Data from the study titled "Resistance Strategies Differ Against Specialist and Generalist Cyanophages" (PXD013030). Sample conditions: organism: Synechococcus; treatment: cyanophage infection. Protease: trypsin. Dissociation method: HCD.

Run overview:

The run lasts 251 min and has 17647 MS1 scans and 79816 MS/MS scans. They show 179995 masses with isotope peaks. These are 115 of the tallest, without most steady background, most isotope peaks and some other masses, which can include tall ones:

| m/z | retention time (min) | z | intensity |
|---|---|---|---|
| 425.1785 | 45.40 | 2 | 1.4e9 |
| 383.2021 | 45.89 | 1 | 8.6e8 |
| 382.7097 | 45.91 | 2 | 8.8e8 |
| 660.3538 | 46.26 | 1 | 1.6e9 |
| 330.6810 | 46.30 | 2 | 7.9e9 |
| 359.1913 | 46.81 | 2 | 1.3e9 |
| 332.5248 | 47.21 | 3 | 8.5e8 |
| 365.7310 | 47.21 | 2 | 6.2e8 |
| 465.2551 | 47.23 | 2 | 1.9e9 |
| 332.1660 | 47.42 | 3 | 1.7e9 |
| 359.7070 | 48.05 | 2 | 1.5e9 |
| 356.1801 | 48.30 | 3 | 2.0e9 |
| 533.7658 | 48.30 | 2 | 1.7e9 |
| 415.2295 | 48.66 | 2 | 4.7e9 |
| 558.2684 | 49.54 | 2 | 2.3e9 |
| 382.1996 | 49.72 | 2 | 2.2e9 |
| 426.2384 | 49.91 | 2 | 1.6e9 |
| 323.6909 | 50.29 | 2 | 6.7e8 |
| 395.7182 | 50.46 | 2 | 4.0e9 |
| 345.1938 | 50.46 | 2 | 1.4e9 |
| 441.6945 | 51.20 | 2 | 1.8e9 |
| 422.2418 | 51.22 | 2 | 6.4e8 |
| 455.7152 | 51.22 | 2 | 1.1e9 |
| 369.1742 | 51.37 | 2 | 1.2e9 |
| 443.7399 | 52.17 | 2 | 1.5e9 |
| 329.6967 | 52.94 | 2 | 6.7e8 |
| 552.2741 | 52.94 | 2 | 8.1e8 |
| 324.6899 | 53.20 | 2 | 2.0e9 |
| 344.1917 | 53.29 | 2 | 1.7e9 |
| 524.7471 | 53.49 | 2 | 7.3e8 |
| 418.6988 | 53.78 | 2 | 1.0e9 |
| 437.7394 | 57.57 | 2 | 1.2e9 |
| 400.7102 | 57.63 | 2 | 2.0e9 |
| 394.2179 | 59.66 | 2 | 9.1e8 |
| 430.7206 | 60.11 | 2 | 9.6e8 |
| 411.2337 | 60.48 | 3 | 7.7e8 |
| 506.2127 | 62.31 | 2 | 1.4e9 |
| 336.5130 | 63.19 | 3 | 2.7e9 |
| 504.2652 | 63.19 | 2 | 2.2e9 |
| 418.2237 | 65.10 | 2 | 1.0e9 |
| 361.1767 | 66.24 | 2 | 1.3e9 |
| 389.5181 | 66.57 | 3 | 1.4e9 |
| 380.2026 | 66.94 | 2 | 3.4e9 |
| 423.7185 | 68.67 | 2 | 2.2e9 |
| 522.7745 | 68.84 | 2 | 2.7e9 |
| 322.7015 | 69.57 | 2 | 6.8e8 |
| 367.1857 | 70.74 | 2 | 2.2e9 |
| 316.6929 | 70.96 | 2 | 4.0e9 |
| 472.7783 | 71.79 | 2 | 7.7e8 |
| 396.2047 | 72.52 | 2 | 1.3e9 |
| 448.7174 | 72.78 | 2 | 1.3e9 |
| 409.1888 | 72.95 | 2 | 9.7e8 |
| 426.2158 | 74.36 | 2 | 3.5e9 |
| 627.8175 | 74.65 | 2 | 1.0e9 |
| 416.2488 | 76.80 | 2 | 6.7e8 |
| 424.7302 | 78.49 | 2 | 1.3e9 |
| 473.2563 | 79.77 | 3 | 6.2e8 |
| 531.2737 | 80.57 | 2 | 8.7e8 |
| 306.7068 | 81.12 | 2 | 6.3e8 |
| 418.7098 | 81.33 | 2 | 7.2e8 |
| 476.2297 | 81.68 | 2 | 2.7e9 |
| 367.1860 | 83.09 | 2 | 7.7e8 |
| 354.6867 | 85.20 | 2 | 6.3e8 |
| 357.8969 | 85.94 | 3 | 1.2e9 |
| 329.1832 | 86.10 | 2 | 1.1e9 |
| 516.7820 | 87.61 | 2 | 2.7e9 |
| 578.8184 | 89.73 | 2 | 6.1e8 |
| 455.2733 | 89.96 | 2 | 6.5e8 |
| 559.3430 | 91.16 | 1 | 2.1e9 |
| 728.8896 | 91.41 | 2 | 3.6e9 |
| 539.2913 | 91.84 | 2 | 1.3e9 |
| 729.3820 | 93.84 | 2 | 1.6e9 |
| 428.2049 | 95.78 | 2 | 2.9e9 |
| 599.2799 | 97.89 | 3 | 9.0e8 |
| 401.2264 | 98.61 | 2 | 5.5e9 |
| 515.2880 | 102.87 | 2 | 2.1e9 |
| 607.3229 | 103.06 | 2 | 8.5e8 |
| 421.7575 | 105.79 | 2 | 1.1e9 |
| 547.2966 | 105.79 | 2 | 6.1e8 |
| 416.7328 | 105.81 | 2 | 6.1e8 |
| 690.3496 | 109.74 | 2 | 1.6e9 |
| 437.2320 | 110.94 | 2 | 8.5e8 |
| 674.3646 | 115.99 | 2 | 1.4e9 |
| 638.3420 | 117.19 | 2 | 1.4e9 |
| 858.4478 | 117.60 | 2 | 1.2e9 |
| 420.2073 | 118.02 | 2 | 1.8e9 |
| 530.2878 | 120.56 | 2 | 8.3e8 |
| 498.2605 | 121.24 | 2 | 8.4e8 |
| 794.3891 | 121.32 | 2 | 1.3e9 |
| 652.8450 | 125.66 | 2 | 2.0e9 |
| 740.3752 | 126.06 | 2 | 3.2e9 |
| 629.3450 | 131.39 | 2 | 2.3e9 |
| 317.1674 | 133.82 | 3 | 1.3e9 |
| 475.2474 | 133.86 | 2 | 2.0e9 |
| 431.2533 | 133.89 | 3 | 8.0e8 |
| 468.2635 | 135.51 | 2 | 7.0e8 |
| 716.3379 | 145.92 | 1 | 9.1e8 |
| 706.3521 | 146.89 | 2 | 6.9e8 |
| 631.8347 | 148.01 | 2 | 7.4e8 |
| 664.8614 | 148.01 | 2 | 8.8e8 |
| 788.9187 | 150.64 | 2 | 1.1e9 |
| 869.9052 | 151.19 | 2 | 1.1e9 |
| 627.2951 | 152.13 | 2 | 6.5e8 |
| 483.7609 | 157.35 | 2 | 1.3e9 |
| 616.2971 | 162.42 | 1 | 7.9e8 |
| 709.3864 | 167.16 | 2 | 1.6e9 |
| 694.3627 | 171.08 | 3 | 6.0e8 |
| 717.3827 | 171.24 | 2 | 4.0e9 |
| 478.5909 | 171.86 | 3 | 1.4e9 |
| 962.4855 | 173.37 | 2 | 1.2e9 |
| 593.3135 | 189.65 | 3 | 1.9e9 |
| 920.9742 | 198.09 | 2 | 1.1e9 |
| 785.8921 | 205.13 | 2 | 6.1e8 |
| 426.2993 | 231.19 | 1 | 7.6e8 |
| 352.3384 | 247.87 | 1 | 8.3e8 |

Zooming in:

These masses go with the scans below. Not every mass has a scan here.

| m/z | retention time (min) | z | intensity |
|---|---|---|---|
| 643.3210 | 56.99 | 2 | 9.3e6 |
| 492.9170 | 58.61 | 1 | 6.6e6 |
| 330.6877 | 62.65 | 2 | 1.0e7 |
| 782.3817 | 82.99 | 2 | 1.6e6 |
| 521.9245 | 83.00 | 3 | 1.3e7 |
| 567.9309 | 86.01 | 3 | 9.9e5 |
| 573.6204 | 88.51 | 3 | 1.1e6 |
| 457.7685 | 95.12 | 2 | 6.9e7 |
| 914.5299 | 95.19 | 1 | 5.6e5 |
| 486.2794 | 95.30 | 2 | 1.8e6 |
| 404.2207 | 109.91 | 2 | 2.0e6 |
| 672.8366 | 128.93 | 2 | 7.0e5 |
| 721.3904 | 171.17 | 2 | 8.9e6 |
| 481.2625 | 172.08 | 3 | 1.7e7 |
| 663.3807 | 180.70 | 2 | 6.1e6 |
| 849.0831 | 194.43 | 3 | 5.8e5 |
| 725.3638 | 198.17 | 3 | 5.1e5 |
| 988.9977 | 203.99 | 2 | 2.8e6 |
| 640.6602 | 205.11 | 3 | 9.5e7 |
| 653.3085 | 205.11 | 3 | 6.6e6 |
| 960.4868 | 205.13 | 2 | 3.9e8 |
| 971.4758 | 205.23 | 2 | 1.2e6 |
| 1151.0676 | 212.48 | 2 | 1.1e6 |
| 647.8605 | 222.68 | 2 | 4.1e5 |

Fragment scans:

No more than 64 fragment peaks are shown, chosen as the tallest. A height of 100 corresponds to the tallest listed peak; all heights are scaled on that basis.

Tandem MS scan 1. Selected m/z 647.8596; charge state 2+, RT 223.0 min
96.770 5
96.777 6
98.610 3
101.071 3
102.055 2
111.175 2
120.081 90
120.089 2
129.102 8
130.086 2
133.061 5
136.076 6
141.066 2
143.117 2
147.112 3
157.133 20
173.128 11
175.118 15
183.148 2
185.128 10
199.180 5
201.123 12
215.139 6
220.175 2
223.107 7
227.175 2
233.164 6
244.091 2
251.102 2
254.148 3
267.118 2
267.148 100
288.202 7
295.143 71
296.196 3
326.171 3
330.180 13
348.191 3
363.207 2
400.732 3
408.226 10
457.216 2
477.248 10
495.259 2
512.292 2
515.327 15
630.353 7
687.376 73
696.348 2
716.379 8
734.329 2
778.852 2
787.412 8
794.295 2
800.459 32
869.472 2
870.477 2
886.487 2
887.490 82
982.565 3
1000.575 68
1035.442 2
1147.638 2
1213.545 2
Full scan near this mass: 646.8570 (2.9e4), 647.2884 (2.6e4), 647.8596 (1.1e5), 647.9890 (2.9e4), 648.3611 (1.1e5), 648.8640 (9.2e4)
What it could be:
  FFLSLGDNLLR (almost certain)
Fragment annotation: 120.081: F immonium, 173.128: int. LS-CO, 175.118: y1, 199.180: int. LL-CO, 201.123: int. LS, 227.175: int. LL, 267.148: a2, 288.202: y2, 295.143: b2, 330.180: int. FLS-H2O, 348.191: int. FLS, 400.732: y7++, 408.226: b3, 477.248: b4-H2O, 495.259: b4, 515.327: y4, 630.353: y5, 687.376: y6, 800.459: y7, 869.472: y8-H2O, 887.490: y8, 982.565: y9-H2O, 1000.575: y9, 1147.638: y10

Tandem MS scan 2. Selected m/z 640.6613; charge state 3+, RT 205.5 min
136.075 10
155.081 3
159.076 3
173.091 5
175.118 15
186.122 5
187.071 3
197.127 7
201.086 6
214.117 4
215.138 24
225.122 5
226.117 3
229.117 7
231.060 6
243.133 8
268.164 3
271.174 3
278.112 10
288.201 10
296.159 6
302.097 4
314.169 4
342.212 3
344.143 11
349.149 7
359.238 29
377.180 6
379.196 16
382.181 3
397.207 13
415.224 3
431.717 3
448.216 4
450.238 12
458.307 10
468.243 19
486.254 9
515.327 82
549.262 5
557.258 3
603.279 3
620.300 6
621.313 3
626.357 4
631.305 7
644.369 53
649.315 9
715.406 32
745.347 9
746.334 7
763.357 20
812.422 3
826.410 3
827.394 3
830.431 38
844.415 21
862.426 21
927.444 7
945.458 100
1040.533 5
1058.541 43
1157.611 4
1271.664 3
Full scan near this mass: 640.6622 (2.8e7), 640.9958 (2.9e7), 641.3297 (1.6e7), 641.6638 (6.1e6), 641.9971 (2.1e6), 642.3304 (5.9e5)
What it could be:
  EIATAYNVLDDAEGVALR (almost certain)
Fragment annotation: 136.075: Y immonium, 155.081: int. AT-H2O, 159.076: int. DA-CO, 173.091: int. AT, 175.118: y1, 186.122: int. NV-CO, 187.071: int. DA, 201.086: int. AE, 214.117: int. NV, 215.138: a2, 225.122: b2-H2O, 229.117: int. LD, 231.060: int. DD, 243.133: b2, 271.174: y2-NH3, 278.112: int. YN, 288.201: y2, 296.159: b3-H2O, 302.097: int. DDA, 314.169: b3, 342.212: y3-NH3, 344.143: int. LDD, 349.149: int. AYN, 359.238: y3, 377.180: int. YNV, 397.207: b4-H2O, 448.216: int. AYNV, 458.307: y4, 468.243: b5-H2O, 486.254: b5, 515.327: y5, 626.357: y6-H2O, 631.305: b6-H2O, 644.369: y6, 649.315: b6, 715.406: y7, 745.347: b7-H2O, 746.334: b7-NH3, 763.357: b7, 812.422: y8-H2O, 830.431: y8, 844.415: b8-H2O, 862.426: b8, 927.444: y9-H2O, 945.458: y9, 1040.533: y10-H2O, 1058.541: y10, 1157.611: y11

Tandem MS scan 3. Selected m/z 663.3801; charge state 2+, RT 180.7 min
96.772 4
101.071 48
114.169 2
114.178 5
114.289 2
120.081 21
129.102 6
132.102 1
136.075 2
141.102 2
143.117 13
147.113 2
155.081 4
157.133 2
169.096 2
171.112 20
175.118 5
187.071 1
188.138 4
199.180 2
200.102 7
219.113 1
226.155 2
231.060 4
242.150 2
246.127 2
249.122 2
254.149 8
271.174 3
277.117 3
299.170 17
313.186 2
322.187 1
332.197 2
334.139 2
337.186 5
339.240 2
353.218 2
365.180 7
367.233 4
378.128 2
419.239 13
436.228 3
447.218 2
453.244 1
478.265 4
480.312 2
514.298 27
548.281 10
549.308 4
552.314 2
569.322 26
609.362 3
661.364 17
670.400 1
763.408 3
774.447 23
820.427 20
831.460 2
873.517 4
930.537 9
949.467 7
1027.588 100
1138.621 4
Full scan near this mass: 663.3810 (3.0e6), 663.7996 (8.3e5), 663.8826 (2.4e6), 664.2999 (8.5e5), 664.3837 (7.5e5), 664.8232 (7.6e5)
What it could be:
  VAQPGVLLEPFR (almost certain)
Fragment annotation: 101.071: Q immonium, 120.081: F immonium, 143.117: a2, 155.081: int. PG, 171.112: b2, 175.118: y1, 200.102: int. AQ, 254.149: int. PGV, 271.174: a3, 299.170: b3, 322.187: y2, 367.233: int. PGVL, 419.239: y3, 453.244: b5, 480.312: int. PGVLL, 514.298: y9++, 548.281: y4, 552.314: b6, 569.322: y10-H2O++, 609.362: int. PGVLLE, 661.364: y5, 774.447: y6, 873.517: y7, 930.537: y8, 1027.588: y9, 1138.621: y10-NH3

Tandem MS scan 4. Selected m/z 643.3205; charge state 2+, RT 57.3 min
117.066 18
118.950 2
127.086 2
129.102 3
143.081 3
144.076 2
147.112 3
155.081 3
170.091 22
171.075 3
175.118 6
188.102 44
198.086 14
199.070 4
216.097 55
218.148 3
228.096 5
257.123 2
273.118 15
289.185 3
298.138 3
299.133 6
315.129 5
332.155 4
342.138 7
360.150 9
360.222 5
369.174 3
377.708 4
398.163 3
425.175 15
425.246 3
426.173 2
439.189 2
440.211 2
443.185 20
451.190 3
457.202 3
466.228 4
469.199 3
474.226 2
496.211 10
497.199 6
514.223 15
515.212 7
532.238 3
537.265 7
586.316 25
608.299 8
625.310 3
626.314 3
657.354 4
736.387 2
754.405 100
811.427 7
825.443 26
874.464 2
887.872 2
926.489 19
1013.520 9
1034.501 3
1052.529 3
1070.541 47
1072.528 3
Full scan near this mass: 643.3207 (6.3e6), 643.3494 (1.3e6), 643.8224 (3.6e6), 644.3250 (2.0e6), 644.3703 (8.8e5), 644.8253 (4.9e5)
What it could be:
  [+57.0215]-SAGSTAPAPEAAAK (about even)
Fragment annotation: 117.066: a1, 129.102: y1-H2O, 143.081: int. AA, 147.112: y1, 188.102: a2, 198.086: b2-H2O, 216.097: b2, 218.148: y2, 273.118: b3, 289.185: y3, 298.138: int. APE, 332.155: a4, 342.138: b4-H2O, 360.150: b4, 360.222: y4, 369.174: int. APEA, 377.708: y8++, 440.211: int. PEAAA, 443.185: b5-H2O, 466.228: int. PAPEA, 514.223: b6-H2O, 532.238: b6, 537.265: int. PAPEAA, 586.316: y6, 657.354: y7, 754.405: y8, 825.443: y9, 926.489: y10, 1013.520: y11, 1052.529: y12-H2O, 1070.541: y12

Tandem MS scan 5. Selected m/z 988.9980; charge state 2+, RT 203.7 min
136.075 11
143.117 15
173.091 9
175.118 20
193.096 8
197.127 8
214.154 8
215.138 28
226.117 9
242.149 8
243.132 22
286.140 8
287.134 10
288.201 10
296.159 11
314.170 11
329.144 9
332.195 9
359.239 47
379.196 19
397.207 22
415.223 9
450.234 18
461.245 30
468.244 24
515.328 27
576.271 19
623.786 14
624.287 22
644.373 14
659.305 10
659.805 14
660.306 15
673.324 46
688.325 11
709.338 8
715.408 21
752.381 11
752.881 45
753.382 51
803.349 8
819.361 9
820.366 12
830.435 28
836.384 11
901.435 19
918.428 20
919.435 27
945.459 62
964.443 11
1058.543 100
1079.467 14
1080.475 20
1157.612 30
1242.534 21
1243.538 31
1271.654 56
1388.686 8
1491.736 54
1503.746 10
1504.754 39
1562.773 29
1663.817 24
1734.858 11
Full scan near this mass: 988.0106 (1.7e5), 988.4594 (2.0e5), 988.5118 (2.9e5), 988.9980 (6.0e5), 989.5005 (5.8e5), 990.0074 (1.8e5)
What it could be: no peptide assigned

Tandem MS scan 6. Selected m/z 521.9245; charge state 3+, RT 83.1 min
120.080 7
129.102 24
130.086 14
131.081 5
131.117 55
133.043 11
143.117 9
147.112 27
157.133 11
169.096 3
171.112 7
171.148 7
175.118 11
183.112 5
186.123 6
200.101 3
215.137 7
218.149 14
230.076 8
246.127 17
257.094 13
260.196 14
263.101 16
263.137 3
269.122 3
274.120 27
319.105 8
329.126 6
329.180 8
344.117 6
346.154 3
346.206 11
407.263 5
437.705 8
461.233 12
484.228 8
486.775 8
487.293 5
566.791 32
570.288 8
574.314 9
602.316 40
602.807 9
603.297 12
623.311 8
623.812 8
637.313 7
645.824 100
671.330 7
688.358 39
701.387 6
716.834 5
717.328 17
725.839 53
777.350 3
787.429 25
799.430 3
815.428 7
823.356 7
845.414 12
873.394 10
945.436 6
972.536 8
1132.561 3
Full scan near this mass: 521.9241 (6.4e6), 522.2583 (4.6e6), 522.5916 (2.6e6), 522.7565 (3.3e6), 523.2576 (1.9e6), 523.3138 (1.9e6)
What it could be:
  LC[+57.0215]SAC[+57.0215]K[+57.0215]VNIDQAK (highly likely)
Fragment annotation: 129.102: y1-H2O, 130.086: y1-NH3, 133.043: C(cam) immonium, 147.112: y1, 200.101: int. QA, 218.149: y2, 246.127: a2, 274.120: b2, 319.105: int. C[+57.0215]SA, 329.180: y3-NH3, 346.154: int. C[+57.0215]K[+57.0215], 346.206: y3, 461.233: y4, 484.228: y12+++, 486.775: y8++, 566.791: y9++, 574.314: y5, 637.313: y11-NH3++, 645.824: y11++, 671.330: y6-NH3, 688.358: y6, 716.834: y12-H2O++, 717.328: y12-NH3++, 725.839: y12++, 787.429: y7, 972.536: y8, 1132.561: y9

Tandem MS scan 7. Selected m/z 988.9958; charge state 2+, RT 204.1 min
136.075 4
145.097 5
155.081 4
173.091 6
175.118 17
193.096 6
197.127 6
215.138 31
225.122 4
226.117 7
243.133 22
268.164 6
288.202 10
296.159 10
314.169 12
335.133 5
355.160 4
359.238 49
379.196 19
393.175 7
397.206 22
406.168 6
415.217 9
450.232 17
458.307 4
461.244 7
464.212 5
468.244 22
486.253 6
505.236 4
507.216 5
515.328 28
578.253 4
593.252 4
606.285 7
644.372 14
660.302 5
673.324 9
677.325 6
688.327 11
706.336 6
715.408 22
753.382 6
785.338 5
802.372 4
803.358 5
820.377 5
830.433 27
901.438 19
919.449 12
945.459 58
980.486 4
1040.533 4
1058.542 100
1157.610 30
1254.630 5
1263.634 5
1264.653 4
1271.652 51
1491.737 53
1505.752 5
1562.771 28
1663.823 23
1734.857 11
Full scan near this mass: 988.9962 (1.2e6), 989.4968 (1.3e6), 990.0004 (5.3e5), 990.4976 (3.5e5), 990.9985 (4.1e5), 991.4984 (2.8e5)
What it could be: none found

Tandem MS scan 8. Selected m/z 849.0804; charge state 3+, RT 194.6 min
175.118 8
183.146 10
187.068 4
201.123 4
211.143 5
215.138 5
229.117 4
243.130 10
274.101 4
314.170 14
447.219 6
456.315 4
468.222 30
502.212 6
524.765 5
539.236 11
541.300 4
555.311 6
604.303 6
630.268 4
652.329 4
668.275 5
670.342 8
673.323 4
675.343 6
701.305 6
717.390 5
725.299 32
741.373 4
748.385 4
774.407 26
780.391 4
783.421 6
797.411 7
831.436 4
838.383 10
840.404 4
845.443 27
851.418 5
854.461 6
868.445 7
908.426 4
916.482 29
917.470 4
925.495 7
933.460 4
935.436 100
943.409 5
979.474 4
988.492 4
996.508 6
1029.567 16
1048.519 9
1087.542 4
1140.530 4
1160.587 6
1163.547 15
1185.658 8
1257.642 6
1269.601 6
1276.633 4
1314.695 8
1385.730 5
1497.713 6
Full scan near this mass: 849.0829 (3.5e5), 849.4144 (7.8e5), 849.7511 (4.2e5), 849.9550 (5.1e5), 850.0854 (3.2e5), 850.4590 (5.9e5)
What it could be:
  IEALQNQAGASGELDLPIGEGC[+57.0215]FR (almost certain)
Fragment annotation: 175.118: y1, 201.123: int. LD-CO, 211.143: int. LP, 215.138: a2, 229.117: int. LD, 243.130: b2, 274.101: int. SGE, 314.170: b3, 468.222: y8++, 524.765: y9++, 539.236: y4, 555.311: b5, 652.329: b6-NH3, 668.275: y5, 725.299: y6, 780.391: b7-NH3, 797.411: b7, 838.383: y7, 851.418: b8-NH3, 868.445: b8, 935.436: y8, 979.474: b10-NH3, 996.508: b10, 1048.519: y9, 1163.547: y10, 1269.601: b13, 1276.633: y11, 1497.713: b15

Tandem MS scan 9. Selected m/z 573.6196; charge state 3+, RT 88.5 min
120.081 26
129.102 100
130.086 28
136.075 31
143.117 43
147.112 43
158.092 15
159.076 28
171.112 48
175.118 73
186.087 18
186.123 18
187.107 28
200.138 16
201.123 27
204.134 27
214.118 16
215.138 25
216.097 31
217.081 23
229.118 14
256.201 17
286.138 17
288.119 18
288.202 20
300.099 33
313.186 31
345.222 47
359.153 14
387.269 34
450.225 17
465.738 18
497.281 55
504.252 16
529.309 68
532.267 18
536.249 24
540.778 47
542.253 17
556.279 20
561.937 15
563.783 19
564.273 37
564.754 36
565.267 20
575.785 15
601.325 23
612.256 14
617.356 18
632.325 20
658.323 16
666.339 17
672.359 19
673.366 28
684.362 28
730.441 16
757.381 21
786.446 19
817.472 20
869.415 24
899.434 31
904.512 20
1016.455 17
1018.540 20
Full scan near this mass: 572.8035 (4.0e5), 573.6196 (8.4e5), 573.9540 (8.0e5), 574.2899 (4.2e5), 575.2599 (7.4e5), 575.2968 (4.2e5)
What it could be:
  QGMANQANSSIDK[+57.0215]VAK (about even)
  QGMANQANSSID[+57.0215]KVAK (less likely)
Too few site-determining ions to place the modification firmly.
Fragment annotation (first sequence): 129.102: y1-H2O, 130.086: y1-NH3, 147.112: y1, 158.092: a2, 186.087: b2, 200.138: y2-H2O, 201.123: y2-NH3, 300.099: b3-NH3, 612.256: b6-H2O, 617.356: y5, 666.339: y12++, 730.441: y6, 817.472: y7, 904.512: y8, 1018.540: y9

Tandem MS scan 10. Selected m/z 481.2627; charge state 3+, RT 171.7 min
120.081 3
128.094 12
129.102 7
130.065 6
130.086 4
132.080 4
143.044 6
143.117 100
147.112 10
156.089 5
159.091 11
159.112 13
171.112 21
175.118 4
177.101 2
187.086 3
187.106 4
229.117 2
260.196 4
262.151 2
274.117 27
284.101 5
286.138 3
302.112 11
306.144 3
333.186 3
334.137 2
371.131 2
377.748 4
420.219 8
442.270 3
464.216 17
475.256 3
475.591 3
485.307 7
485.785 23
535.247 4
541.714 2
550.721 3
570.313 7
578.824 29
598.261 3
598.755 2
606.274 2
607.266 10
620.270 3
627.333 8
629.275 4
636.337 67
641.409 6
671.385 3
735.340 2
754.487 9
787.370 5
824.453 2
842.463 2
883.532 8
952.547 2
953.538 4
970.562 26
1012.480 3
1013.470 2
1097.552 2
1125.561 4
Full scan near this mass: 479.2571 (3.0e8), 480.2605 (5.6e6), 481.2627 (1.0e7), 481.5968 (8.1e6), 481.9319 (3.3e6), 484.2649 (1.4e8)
What it could be:
  GLDWSELRPQLK (almost certain)
Fragment annotation: 129.102: y1-H2O, 130.086: y1-NH3, 143.117: a2, 147.112: y1, 159.091: W immonium, 171.112: b2, 229.117: int. LD, 260.196: y2, 274.117: int. WS, 286.138: b3, 302.112: int. DW, 377.748: y6++, 442.270: y7++, 475.256: prec-H2O+++, 475.591: prec-NH3+++, 485.307: y4, 485.785: y8++, 570.313: y9-NH3++, 578.824: y9++, 627.333: y10-H2O++, 636.337: y10++, 641.409: y5, 754.487: y6, 883.532: y7, 952.547: y8-H2O, 953.538: y8-NH3, 970.562: y8

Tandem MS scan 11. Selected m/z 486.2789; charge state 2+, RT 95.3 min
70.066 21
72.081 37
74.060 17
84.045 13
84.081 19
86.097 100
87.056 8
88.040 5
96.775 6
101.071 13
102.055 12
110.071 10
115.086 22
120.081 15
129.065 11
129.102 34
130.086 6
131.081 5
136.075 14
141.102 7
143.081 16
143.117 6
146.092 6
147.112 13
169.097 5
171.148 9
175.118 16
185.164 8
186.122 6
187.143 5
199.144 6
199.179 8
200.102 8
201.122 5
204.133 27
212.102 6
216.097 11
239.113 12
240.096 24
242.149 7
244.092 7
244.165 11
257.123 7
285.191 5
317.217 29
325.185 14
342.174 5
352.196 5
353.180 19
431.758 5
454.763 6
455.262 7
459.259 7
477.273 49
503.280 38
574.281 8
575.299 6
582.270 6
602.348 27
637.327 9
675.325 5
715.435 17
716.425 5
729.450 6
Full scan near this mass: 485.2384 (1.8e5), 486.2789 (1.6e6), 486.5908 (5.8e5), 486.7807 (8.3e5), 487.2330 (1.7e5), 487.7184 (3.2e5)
What it could be:
  QQIVGELK[+57.0215] (less likely)
  QQIVGE[+57.0215]LK (less likely)
Too few site-determining ions to place the modification firmly.
Fragment annotation (first sequence): 72.081: V immonium, 84.045: E-H2O immonium, 86.097: L/I immonium, 101.071: a1, 102.055: E immonium, 186.122: y1-H2O, 204.133: y1, 239.113: b2-H2O, 240.096: b2-NH3, 242.149: int. QI, 257.123: b2, 317.217: y2, 352.196: b3-H2O, 353.180: b3-NH3, 477.273: prec-H2O++, 503.280: y4, 602.348: y5, 637.327: b6-H2O, 715.435: y6

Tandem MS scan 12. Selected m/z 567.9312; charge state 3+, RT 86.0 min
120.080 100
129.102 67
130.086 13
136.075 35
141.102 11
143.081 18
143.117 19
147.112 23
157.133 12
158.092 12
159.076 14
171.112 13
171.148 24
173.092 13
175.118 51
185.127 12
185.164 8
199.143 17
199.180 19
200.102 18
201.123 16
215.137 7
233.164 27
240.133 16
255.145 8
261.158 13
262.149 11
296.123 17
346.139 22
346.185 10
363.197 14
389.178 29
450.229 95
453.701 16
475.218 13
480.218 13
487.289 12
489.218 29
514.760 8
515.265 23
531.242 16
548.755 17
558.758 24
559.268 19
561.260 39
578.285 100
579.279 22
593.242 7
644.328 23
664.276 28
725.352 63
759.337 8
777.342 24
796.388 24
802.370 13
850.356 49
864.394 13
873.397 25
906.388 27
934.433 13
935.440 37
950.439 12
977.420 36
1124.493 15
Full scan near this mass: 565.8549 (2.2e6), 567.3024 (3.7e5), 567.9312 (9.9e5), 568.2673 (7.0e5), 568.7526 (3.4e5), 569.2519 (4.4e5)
What it could be:
  KRFDDDEAFQSTSR (almost certain)
Fragment annotation: 120.080: F immonium, 158.092: y1-NH3, 175.118: y1, 262.149: y2, 363.197: y3, 389.178: b6++, 450.229: y4, 453.701: b7++, 480.218: b8-H2O++, 489.218: b8++, 561.260: y5-NH3, 578.285: y5, 725.352: y6, 759.337: b6-H2O, 777.342: b6, 796.388: y7, 906.388: b7, 977.420: b8, 1124.493: b9

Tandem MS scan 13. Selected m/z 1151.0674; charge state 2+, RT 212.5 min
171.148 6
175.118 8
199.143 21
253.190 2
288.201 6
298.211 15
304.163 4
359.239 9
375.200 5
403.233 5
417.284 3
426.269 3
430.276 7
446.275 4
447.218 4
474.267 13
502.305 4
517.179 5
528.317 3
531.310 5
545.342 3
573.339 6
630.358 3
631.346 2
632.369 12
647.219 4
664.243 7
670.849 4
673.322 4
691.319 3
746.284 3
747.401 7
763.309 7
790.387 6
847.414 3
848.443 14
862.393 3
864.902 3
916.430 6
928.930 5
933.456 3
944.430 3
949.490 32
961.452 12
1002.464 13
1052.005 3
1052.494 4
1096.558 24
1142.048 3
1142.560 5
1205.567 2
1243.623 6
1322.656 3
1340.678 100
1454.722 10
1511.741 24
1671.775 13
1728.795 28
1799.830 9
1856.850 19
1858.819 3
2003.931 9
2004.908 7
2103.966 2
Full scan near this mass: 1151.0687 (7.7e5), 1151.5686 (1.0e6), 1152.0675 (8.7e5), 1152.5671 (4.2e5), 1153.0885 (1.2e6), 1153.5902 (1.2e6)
What it could be:
  VVVFGAGC[+57.0215]GNPFFTTDTTAALR (almost certain)
Fragment annotation: 171.148: a2, 175.118: y1, 199.143: b2, 288.201: y2, 298.211: b3, 304.163: int. VFG, 359.239: y3, 375.200: int. VFGA, 403.233: int. VVFG, 430.276: y4, 502.305: b5, 545.342: a6, 573.339: b6, 630.358: b7, 632.369: y6, 670.849: y12++, 747.401: y7, 790.387: b8, 847.414: b9, 848.443: y8, 864.902: y16++, 928.930: y18++, 933.456: a10, 944.430: b10-NH3, 949.490: y9, 961.452: b10, 1002.464: y19++, 1052.005: y20++, 1096.558: y10, 1142.560: prec-NH3++, 1205.567: b12, 1243.623: y11, 1340.678: y12, 1454.722: y13, 1511.741: y14, 1671.775: y15, 1728.795: y16, 1799.830: y17, 1856.850: y18, 2003.931: y19

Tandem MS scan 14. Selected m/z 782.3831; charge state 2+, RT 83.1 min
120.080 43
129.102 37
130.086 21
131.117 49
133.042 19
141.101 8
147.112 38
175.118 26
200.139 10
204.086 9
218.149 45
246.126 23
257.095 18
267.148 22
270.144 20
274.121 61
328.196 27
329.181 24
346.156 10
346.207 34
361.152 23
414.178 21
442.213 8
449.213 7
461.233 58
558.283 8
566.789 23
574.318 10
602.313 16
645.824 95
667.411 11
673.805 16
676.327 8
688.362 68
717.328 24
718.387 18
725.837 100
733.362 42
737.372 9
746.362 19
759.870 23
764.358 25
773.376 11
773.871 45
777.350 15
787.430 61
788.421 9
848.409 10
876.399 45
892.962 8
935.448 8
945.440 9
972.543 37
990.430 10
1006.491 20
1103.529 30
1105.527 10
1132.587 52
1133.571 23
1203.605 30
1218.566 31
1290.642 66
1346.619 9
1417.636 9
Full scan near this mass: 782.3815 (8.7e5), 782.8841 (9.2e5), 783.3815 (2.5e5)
Same neutral mass as scan 6, at another charge and at about the same time. The peaks in common include that scan's y5, y6, y7, y8, y9, y9++, y11++ and y12++.
What it could be:
  LC[+57.0215]SAC[+57.0215]K[+57.0215]VNIDQAK (highly likely)
Fragment annotation: 129.102: y1-H2O, 130.086: y1-NH3, 133.042: C(cam) immonium, 147.112: y1, 200.139: y2-H2O, 218.149: y2, 246.126: a2, 274.121: b2, 328.196: y3-H2O, 329.181: y3-NH3, 346.207: y3, 361.152: b3, 414.178: b4-H2O, 461.233: y4, 558.283: y9-NH3++, 566.789: y9++, 574.318: y5, 602.313: y10++, 645.824: y11++, 673.805: b11++, 688.362: y6, 717.328: y12-NH3++, 725.837: y12++, 773.376: prec-H2O++, 773.871: prec-NH3++, 787.430: y7, 848.409: a7, 876.399: b7, 972.543: y8, 990.430: b8, 1103.529: b9, 1132.587: y9, 1203.605: y10, 1218.566: b10, 1290.642: y11, 1346.619: b11, 1417.636: b12

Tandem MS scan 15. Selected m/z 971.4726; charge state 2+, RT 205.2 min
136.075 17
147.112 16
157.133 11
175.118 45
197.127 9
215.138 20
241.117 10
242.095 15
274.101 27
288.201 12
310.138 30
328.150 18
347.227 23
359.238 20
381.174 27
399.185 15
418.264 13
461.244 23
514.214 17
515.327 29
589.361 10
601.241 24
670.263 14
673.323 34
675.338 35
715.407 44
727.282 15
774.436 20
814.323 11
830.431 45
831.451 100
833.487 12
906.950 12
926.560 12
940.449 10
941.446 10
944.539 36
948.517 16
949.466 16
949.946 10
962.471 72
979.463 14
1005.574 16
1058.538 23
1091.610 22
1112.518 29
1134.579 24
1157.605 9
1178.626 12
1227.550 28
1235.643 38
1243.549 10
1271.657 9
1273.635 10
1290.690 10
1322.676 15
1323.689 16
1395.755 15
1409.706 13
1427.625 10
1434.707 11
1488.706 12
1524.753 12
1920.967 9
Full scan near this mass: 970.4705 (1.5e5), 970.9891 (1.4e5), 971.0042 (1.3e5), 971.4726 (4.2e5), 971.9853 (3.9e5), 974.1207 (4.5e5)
Relative to scan 2, the neutral mass is about 21.97 Da heavier. Shared peaks include that scan's y1, y2, y3, y5, y7, y8, y10 and y11.
What it could be:
  EIATAYNVLDDAEGVALR with a sodium ion in place of a proton (+21.982 Da) (unlocalised) (highly likely)
Fragment annotation: 136.075: Y immonium, 175.118: y1, 288.201: y2, 359.238: y3, 515.327: y5, 715.407: y7, 830.431: y8, 962.471: prec-H2O++, 1058.538: y10, 1112.518: b10, 1157.605: y11, 1227.550: b11, 1271.657: y12, 1427.625: b13, 1434.707: y13

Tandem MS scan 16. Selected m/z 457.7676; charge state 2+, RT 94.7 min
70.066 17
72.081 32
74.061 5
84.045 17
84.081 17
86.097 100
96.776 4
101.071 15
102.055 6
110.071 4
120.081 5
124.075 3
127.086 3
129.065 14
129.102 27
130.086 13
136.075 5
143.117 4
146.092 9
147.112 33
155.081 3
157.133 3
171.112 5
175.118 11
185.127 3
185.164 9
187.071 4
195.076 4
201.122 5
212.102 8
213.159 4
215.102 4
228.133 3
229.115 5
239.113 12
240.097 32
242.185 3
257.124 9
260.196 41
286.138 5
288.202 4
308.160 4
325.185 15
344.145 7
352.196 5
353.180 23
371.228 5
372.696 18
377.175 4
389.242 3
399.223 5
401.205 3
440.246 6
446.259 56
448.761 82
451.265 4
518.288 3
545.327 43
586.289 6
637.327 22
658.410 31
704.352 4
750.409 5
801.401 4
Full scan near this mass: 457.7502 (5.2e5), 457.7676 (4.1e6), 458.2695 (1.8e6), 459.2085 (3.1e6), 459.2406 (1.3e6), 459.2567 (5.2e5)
What it could be:
  QQIVGELK (almost certain)
Fragment annotation: 72.081: V immonium, 84.045: E-H2O immonium, 84.081: K-NH3 immonium, 86.097: L/I immonium, 101.071: a1, 102.055: E immonium, 129.102: y1-H2O, 130.086: y1-NH3, 147.112: y1, 185.164: int. IV-CO, 187.071: int. GE, 213.159: int. IV, 239.113: b2-H2O, 240.097: b2-NH3, 242.185: y2-H2O, 257.124: b2, 260.196: y2, 286.138: int. VGE, 352.196: b3-H2O, 353.180: b3-NH3, 371.228: y3-H2O, 389.242: y3, 399.223: int. IVGE, 446.259: y4, 448.761: prec-H2O++, 451.265: b4-H2O, 545.327: y5, 637.327: b6-H2O, 658.410: y6, 750.409: b7-H2O

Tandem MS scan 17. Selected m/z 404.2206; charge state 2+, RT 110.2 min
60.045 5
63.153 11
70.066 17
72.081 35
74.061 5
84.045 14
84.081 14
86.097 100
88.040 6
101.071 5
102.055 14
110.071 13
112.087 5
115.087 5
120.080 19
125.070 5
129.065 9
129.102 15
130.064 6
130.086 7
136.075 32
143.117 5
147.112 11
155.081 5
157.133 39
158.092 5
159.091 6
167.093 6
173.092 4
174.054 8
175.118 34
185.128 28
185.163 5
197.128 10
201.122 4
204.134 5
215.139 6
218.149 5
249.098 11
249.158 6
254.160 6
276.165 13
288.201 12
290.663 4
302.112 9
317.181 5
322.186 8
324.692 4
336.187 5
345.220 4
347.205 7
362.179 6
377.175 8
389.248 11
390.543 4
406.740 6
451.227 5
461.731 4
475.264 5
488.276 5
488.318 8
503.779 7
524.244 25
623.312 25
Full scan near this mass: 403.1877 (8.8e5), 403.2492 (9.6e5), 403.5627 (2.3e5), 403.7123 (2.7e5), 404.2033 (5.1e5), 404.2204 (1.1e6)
What it could be:
  ALVFSDR (highly likely)
Fragment annotation: 60.045: S immonium, 72.081: V immonium, 86.097: L/I immonium, 88.040: D immonium, 112.087: R-NH3 immonium, 120.080: F immonium, 157.133: a2, 158.092: y1-NH3, 175.118: y1, 185.128: b2, 377.175: y3, 524.244: y4, 623.312: y5

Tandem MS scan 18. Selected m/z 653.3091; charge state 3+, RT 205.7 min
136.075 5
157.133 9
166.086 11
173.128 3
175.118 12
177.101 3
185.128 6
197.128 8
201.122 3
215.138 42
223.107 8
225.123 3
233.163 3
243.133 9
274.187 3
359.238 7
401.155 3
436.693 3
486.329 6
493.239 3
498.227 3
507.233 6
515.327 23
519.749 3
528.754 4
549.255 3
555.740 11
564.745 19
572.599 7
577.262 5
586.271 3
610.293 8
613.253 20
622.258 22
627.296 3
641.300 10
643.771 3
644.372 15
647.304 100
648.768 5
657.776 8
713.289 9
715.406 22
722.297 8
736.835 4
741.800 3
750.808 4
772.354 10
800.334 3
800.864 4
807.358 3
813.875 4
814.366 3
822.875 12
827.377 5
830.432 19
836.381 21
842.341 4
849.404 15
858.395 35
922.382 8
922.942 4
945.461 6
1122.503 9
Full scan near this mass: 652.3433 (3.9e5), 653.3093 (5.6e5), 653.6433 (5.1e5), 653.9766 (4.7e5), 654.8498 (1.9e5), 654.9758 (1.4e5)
What it could be: unidentified

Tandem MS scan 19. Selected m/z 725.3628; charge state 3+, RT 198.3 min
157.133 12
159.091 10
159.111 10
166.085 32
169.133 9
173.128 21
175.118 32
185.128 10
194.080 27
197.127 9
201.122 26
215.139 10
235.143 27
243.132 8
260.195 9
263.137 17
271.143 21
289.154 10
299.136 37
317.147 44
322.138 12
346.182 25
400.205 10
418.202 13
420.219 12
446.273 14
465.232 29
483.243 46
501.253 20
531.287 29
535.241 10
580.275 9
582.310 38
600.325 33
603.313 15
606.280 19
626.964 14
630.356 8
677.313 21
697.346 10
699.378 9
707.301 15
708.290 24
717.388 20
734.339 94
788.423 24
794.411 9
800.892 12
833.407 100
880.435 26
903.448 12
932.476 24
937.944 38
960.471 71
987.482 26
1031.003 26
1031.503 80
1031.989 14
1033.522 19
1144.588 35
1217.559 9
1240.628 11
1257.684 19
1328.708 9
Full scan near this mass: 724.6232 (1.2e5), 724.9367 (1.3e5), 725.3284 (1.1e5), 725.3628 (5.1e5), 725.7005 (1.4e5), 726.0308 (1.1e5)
What it could be:
  ISVDGDSFLTDHQEAIWLK (highly likely)
Fragment annotation: 159.091: W immonium, 173.128: a2, 201.122: b2, 260.195: y2, 446.273: y3, 794.411: y13++, 880.435: y15++, 937.944: y16++, 987.482: y17++, 1031.003: y18++, 1240.628: y10

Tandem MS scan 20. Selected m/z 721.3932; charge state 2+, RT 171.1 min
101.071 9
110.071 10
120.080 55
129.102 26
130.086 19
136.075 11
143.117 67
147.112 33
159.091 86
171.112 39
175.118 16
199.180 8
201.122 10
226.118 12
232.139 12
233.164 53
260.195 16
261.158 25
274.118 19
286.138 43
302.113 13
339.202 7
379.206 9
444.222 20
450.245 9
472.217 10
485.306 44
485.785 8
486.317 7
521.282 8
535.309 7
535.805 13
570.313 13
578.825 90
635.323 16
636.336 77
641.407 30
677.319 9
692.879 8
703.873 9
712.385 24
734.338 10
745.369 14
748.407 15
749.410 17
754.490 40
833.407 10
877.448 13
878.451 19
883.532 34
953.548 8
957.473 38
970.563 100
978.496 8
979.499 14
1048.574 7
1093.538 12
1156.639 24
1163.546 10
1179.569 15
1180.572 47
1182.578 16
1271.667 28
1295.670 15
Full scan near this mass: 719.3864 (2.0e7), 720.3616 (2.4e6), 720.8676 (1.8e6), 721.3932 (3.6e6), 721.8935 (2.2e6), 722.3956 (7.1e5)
Same neutral mass as scan 10, in a different charge state. Recurring here: scan 10's y4, y5, y6, y7, y8, y8++, y9++ and y10++.
What it could be:
  GLDWSELRPQLK (almost certain)
Fragment annotation: 101.071: Q immonium, 129.102: y1-H2O, 130.086: y1-NH3, 143.117: a2, 147.112: y1, 159.091: W immonium, 171.112: b2, 226.118: int. PQ, 260.195: y2, 274.118: int. WS, 286.138: b3, 302.113: int. DW, 339.202: int. PQL, 444.222: a4, 472.217: b4, 485.306: y4, 485.785: y8++, 570.313: y9-NH3++, 578.825: y9++, 636.336: y10++, 641.407: y5, 692.879: y11++, 712.385: prec-H2O++, 754.490: y6, 883.532: y7, 957.473: b8, 970.563: y8, 1156.639: y9, 1182.578: b10, 1271.667: y10, 1295.670: b11

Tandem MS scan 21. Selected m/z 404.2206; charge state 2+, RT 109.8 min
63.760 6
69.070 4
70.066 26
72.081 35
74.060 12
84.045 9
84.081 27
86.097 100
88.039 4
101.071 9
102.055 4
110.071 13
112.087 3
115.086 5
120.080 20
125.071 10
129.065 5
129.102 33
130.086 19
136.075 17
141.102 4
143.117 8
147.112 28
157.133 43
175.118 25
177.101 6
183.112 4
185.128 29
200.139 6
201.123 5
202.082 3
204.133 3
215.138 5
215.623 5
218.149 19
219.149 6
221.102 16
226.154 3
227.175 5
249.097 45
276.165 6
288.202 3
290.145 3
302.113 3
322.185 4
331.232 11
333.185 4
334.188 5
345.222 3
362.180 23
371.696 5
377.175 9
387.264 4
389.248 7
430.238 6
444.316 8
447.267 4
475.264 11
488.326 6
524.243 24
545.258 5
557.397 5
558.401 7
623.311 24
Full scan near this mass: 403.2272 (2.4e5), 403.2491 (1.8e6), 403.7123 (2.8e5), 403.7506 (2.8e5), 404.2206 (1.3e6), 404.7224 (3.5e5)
The same precursor as scan 17 and at about the same time. Recurring here: scan 17's b2, y1, y3, y4 and y5.
What it could be:
  ALVFSDR (almost certain)
Fragment annotation: 72.081: V immonium, 86.097: L/I immonium, 88.039: D immonium, 112.087: R-NH3 immonium, 120.080: F immonium, 157.133: a2, 175.118: y1, 185.128: b2, 290.145: y2, 377.175: y3, 524.243: y4, 623.311: y5

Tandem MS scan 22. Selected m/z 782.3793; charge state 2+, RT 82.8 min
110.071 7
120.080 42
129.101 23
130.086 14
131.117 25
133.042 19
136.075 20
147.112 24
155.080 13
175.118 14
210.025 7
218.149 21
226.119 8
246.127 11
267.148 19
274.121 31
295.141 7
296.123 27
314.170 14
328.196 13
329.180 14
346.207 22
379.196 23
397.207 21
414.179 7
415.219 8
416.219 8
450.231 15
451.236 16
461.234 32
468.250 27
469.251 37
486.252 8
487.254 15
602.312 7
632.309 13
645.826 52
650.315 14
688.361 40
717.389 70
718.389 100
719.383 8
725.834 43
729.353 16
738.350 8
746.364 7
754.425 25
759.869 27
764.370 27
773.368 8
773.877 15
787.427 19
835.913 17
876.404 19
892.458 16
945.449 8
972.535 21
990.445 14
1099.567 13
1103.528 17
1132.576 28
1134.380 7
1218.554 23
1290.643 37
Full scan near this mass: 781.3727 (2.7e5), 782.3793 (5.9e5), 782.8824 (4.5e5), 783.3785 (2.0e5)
Same precursor as scan 14 and at about the same time. Recurring here: that scan's y6, y7, y8, y9, y10++, y11, y11++ and y12++.
What it could be:
  LC[+57.0215]SAC[+57.0215]K[+57.0215]VNIDQAK (highly likely)
Fragment annotation: 129.101: y1-H2O, 130.086: y1-NH3, 133.042: C(cam) immonium, 147.112: y1, 218.149: y2, 246.127: a2, 274.121: b2, 328.196: y3-H2O, 329.180: y3-NH3, 346.207: y3, 414.179: b4-H2O, 461.234: y4, 602.312: y10++, 645.826: y11++, 688.361: y6, 725.834: y12++, 787.427: y7, 876.404: b7, 972.535: y8, 990.445: b8, 1103.528: b9, 1132.576: y9, 1218.554: b10, 1290.643: y11

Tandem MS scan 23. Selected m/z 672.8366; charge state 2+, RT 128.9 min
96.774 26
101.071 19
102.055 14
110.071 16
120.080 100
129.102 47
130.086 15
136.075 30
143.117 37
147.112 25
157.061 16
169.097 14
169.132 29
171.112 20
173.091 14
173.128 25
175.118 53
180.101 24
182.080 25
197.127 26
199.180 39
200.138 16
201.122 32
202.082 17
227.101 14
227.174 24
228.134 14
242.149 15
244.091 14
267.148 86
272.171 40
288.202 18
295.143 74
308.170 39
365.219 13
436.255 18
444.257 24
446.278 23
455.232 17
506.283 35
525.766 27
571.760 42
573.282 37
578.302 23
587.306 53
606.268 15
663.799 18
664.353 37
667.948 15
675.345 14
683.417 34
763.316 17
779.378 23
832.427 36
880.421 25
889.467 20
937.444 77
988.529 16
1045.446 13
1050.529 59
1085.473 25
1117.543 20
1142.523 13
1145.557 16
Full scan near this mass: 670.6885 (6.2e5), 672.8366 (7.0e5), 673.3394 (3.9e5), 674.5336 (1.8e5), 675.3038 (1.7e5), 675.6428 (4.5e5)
What it could be:
  FFLGTDSAPHPR (almost certain)
Fragment annotation: 110.071: H immonium, 120.080: F immonium, 175.118: y1, 267.148: a2, 272.171: y2, 295.143: b2, 506.283: y4, 525.766: y10++, 664.353: y6, 779.378: y7, 880.421: y8, 937.444: y9, 1050.529: y10

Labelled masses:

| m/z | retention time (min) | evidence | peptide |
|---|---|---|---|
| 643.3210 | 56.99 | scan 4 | [+57.0215]-SAGSTAPAPEAAAK (uncertain) |
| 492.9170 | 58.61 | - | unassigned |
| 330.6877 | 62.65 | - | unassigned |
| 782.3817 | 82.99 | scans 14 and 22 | LC[+57.0215]SAC[+57.0215]K[+57.0215]VNIDQAK |
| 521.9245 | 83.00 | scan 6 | LC[+57.0215]SAC[+57.0215]K[+57.0215]VNIDQAK |
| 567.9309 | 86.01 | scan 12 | KRFDDDEAFQSTSR |
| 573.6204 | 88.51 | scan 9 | QGMANQANSSIDK[+57.0215]VAK (uncertain) |
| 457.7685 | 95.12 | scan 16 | QQIVGELK |
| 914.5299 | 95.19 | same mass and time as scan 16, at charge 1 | QQIVGELK |
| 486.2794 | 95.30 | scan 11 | QQIVGELK[+57.0215] (only a guess) |
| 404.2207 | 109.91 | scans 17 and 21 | ALVFSDR |
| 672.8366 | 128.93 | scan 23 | FFLGTDSAPHPR |
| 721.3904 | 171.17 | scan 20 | GLDWSELRPQLK |
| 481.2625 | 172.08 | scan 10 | GLDWSELRPQLK |
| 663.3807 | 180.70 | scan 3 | VAQPGVLLEPFR |
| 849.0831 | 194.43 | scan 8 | IEALQNQAGASGELDLPIGEGC[+57.0215]FR |
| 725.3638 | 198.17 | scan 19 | ISVDGDSFLTDHQEAIWLK |
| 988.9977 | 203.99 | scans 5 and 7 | unassigned |
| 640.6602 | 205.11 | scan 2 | EIATAYNVLDDAEGVALR |
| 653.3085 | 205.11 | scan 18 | unassigned |
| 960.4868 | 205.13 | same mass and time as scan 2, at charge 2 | EIATAYNVLDDAEGVALR |
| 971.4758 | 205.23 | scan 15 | EIATAYNVLDDAEGVALR and a sodium ion in place of a proton (+21.982 Da), position not fixed by the fragments |
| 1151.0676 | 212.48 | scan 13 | VVVFGAGC[+57.0215]GNPFFTTDTTAALR |
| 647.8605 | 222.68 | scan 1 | FFLSLGDNLLR |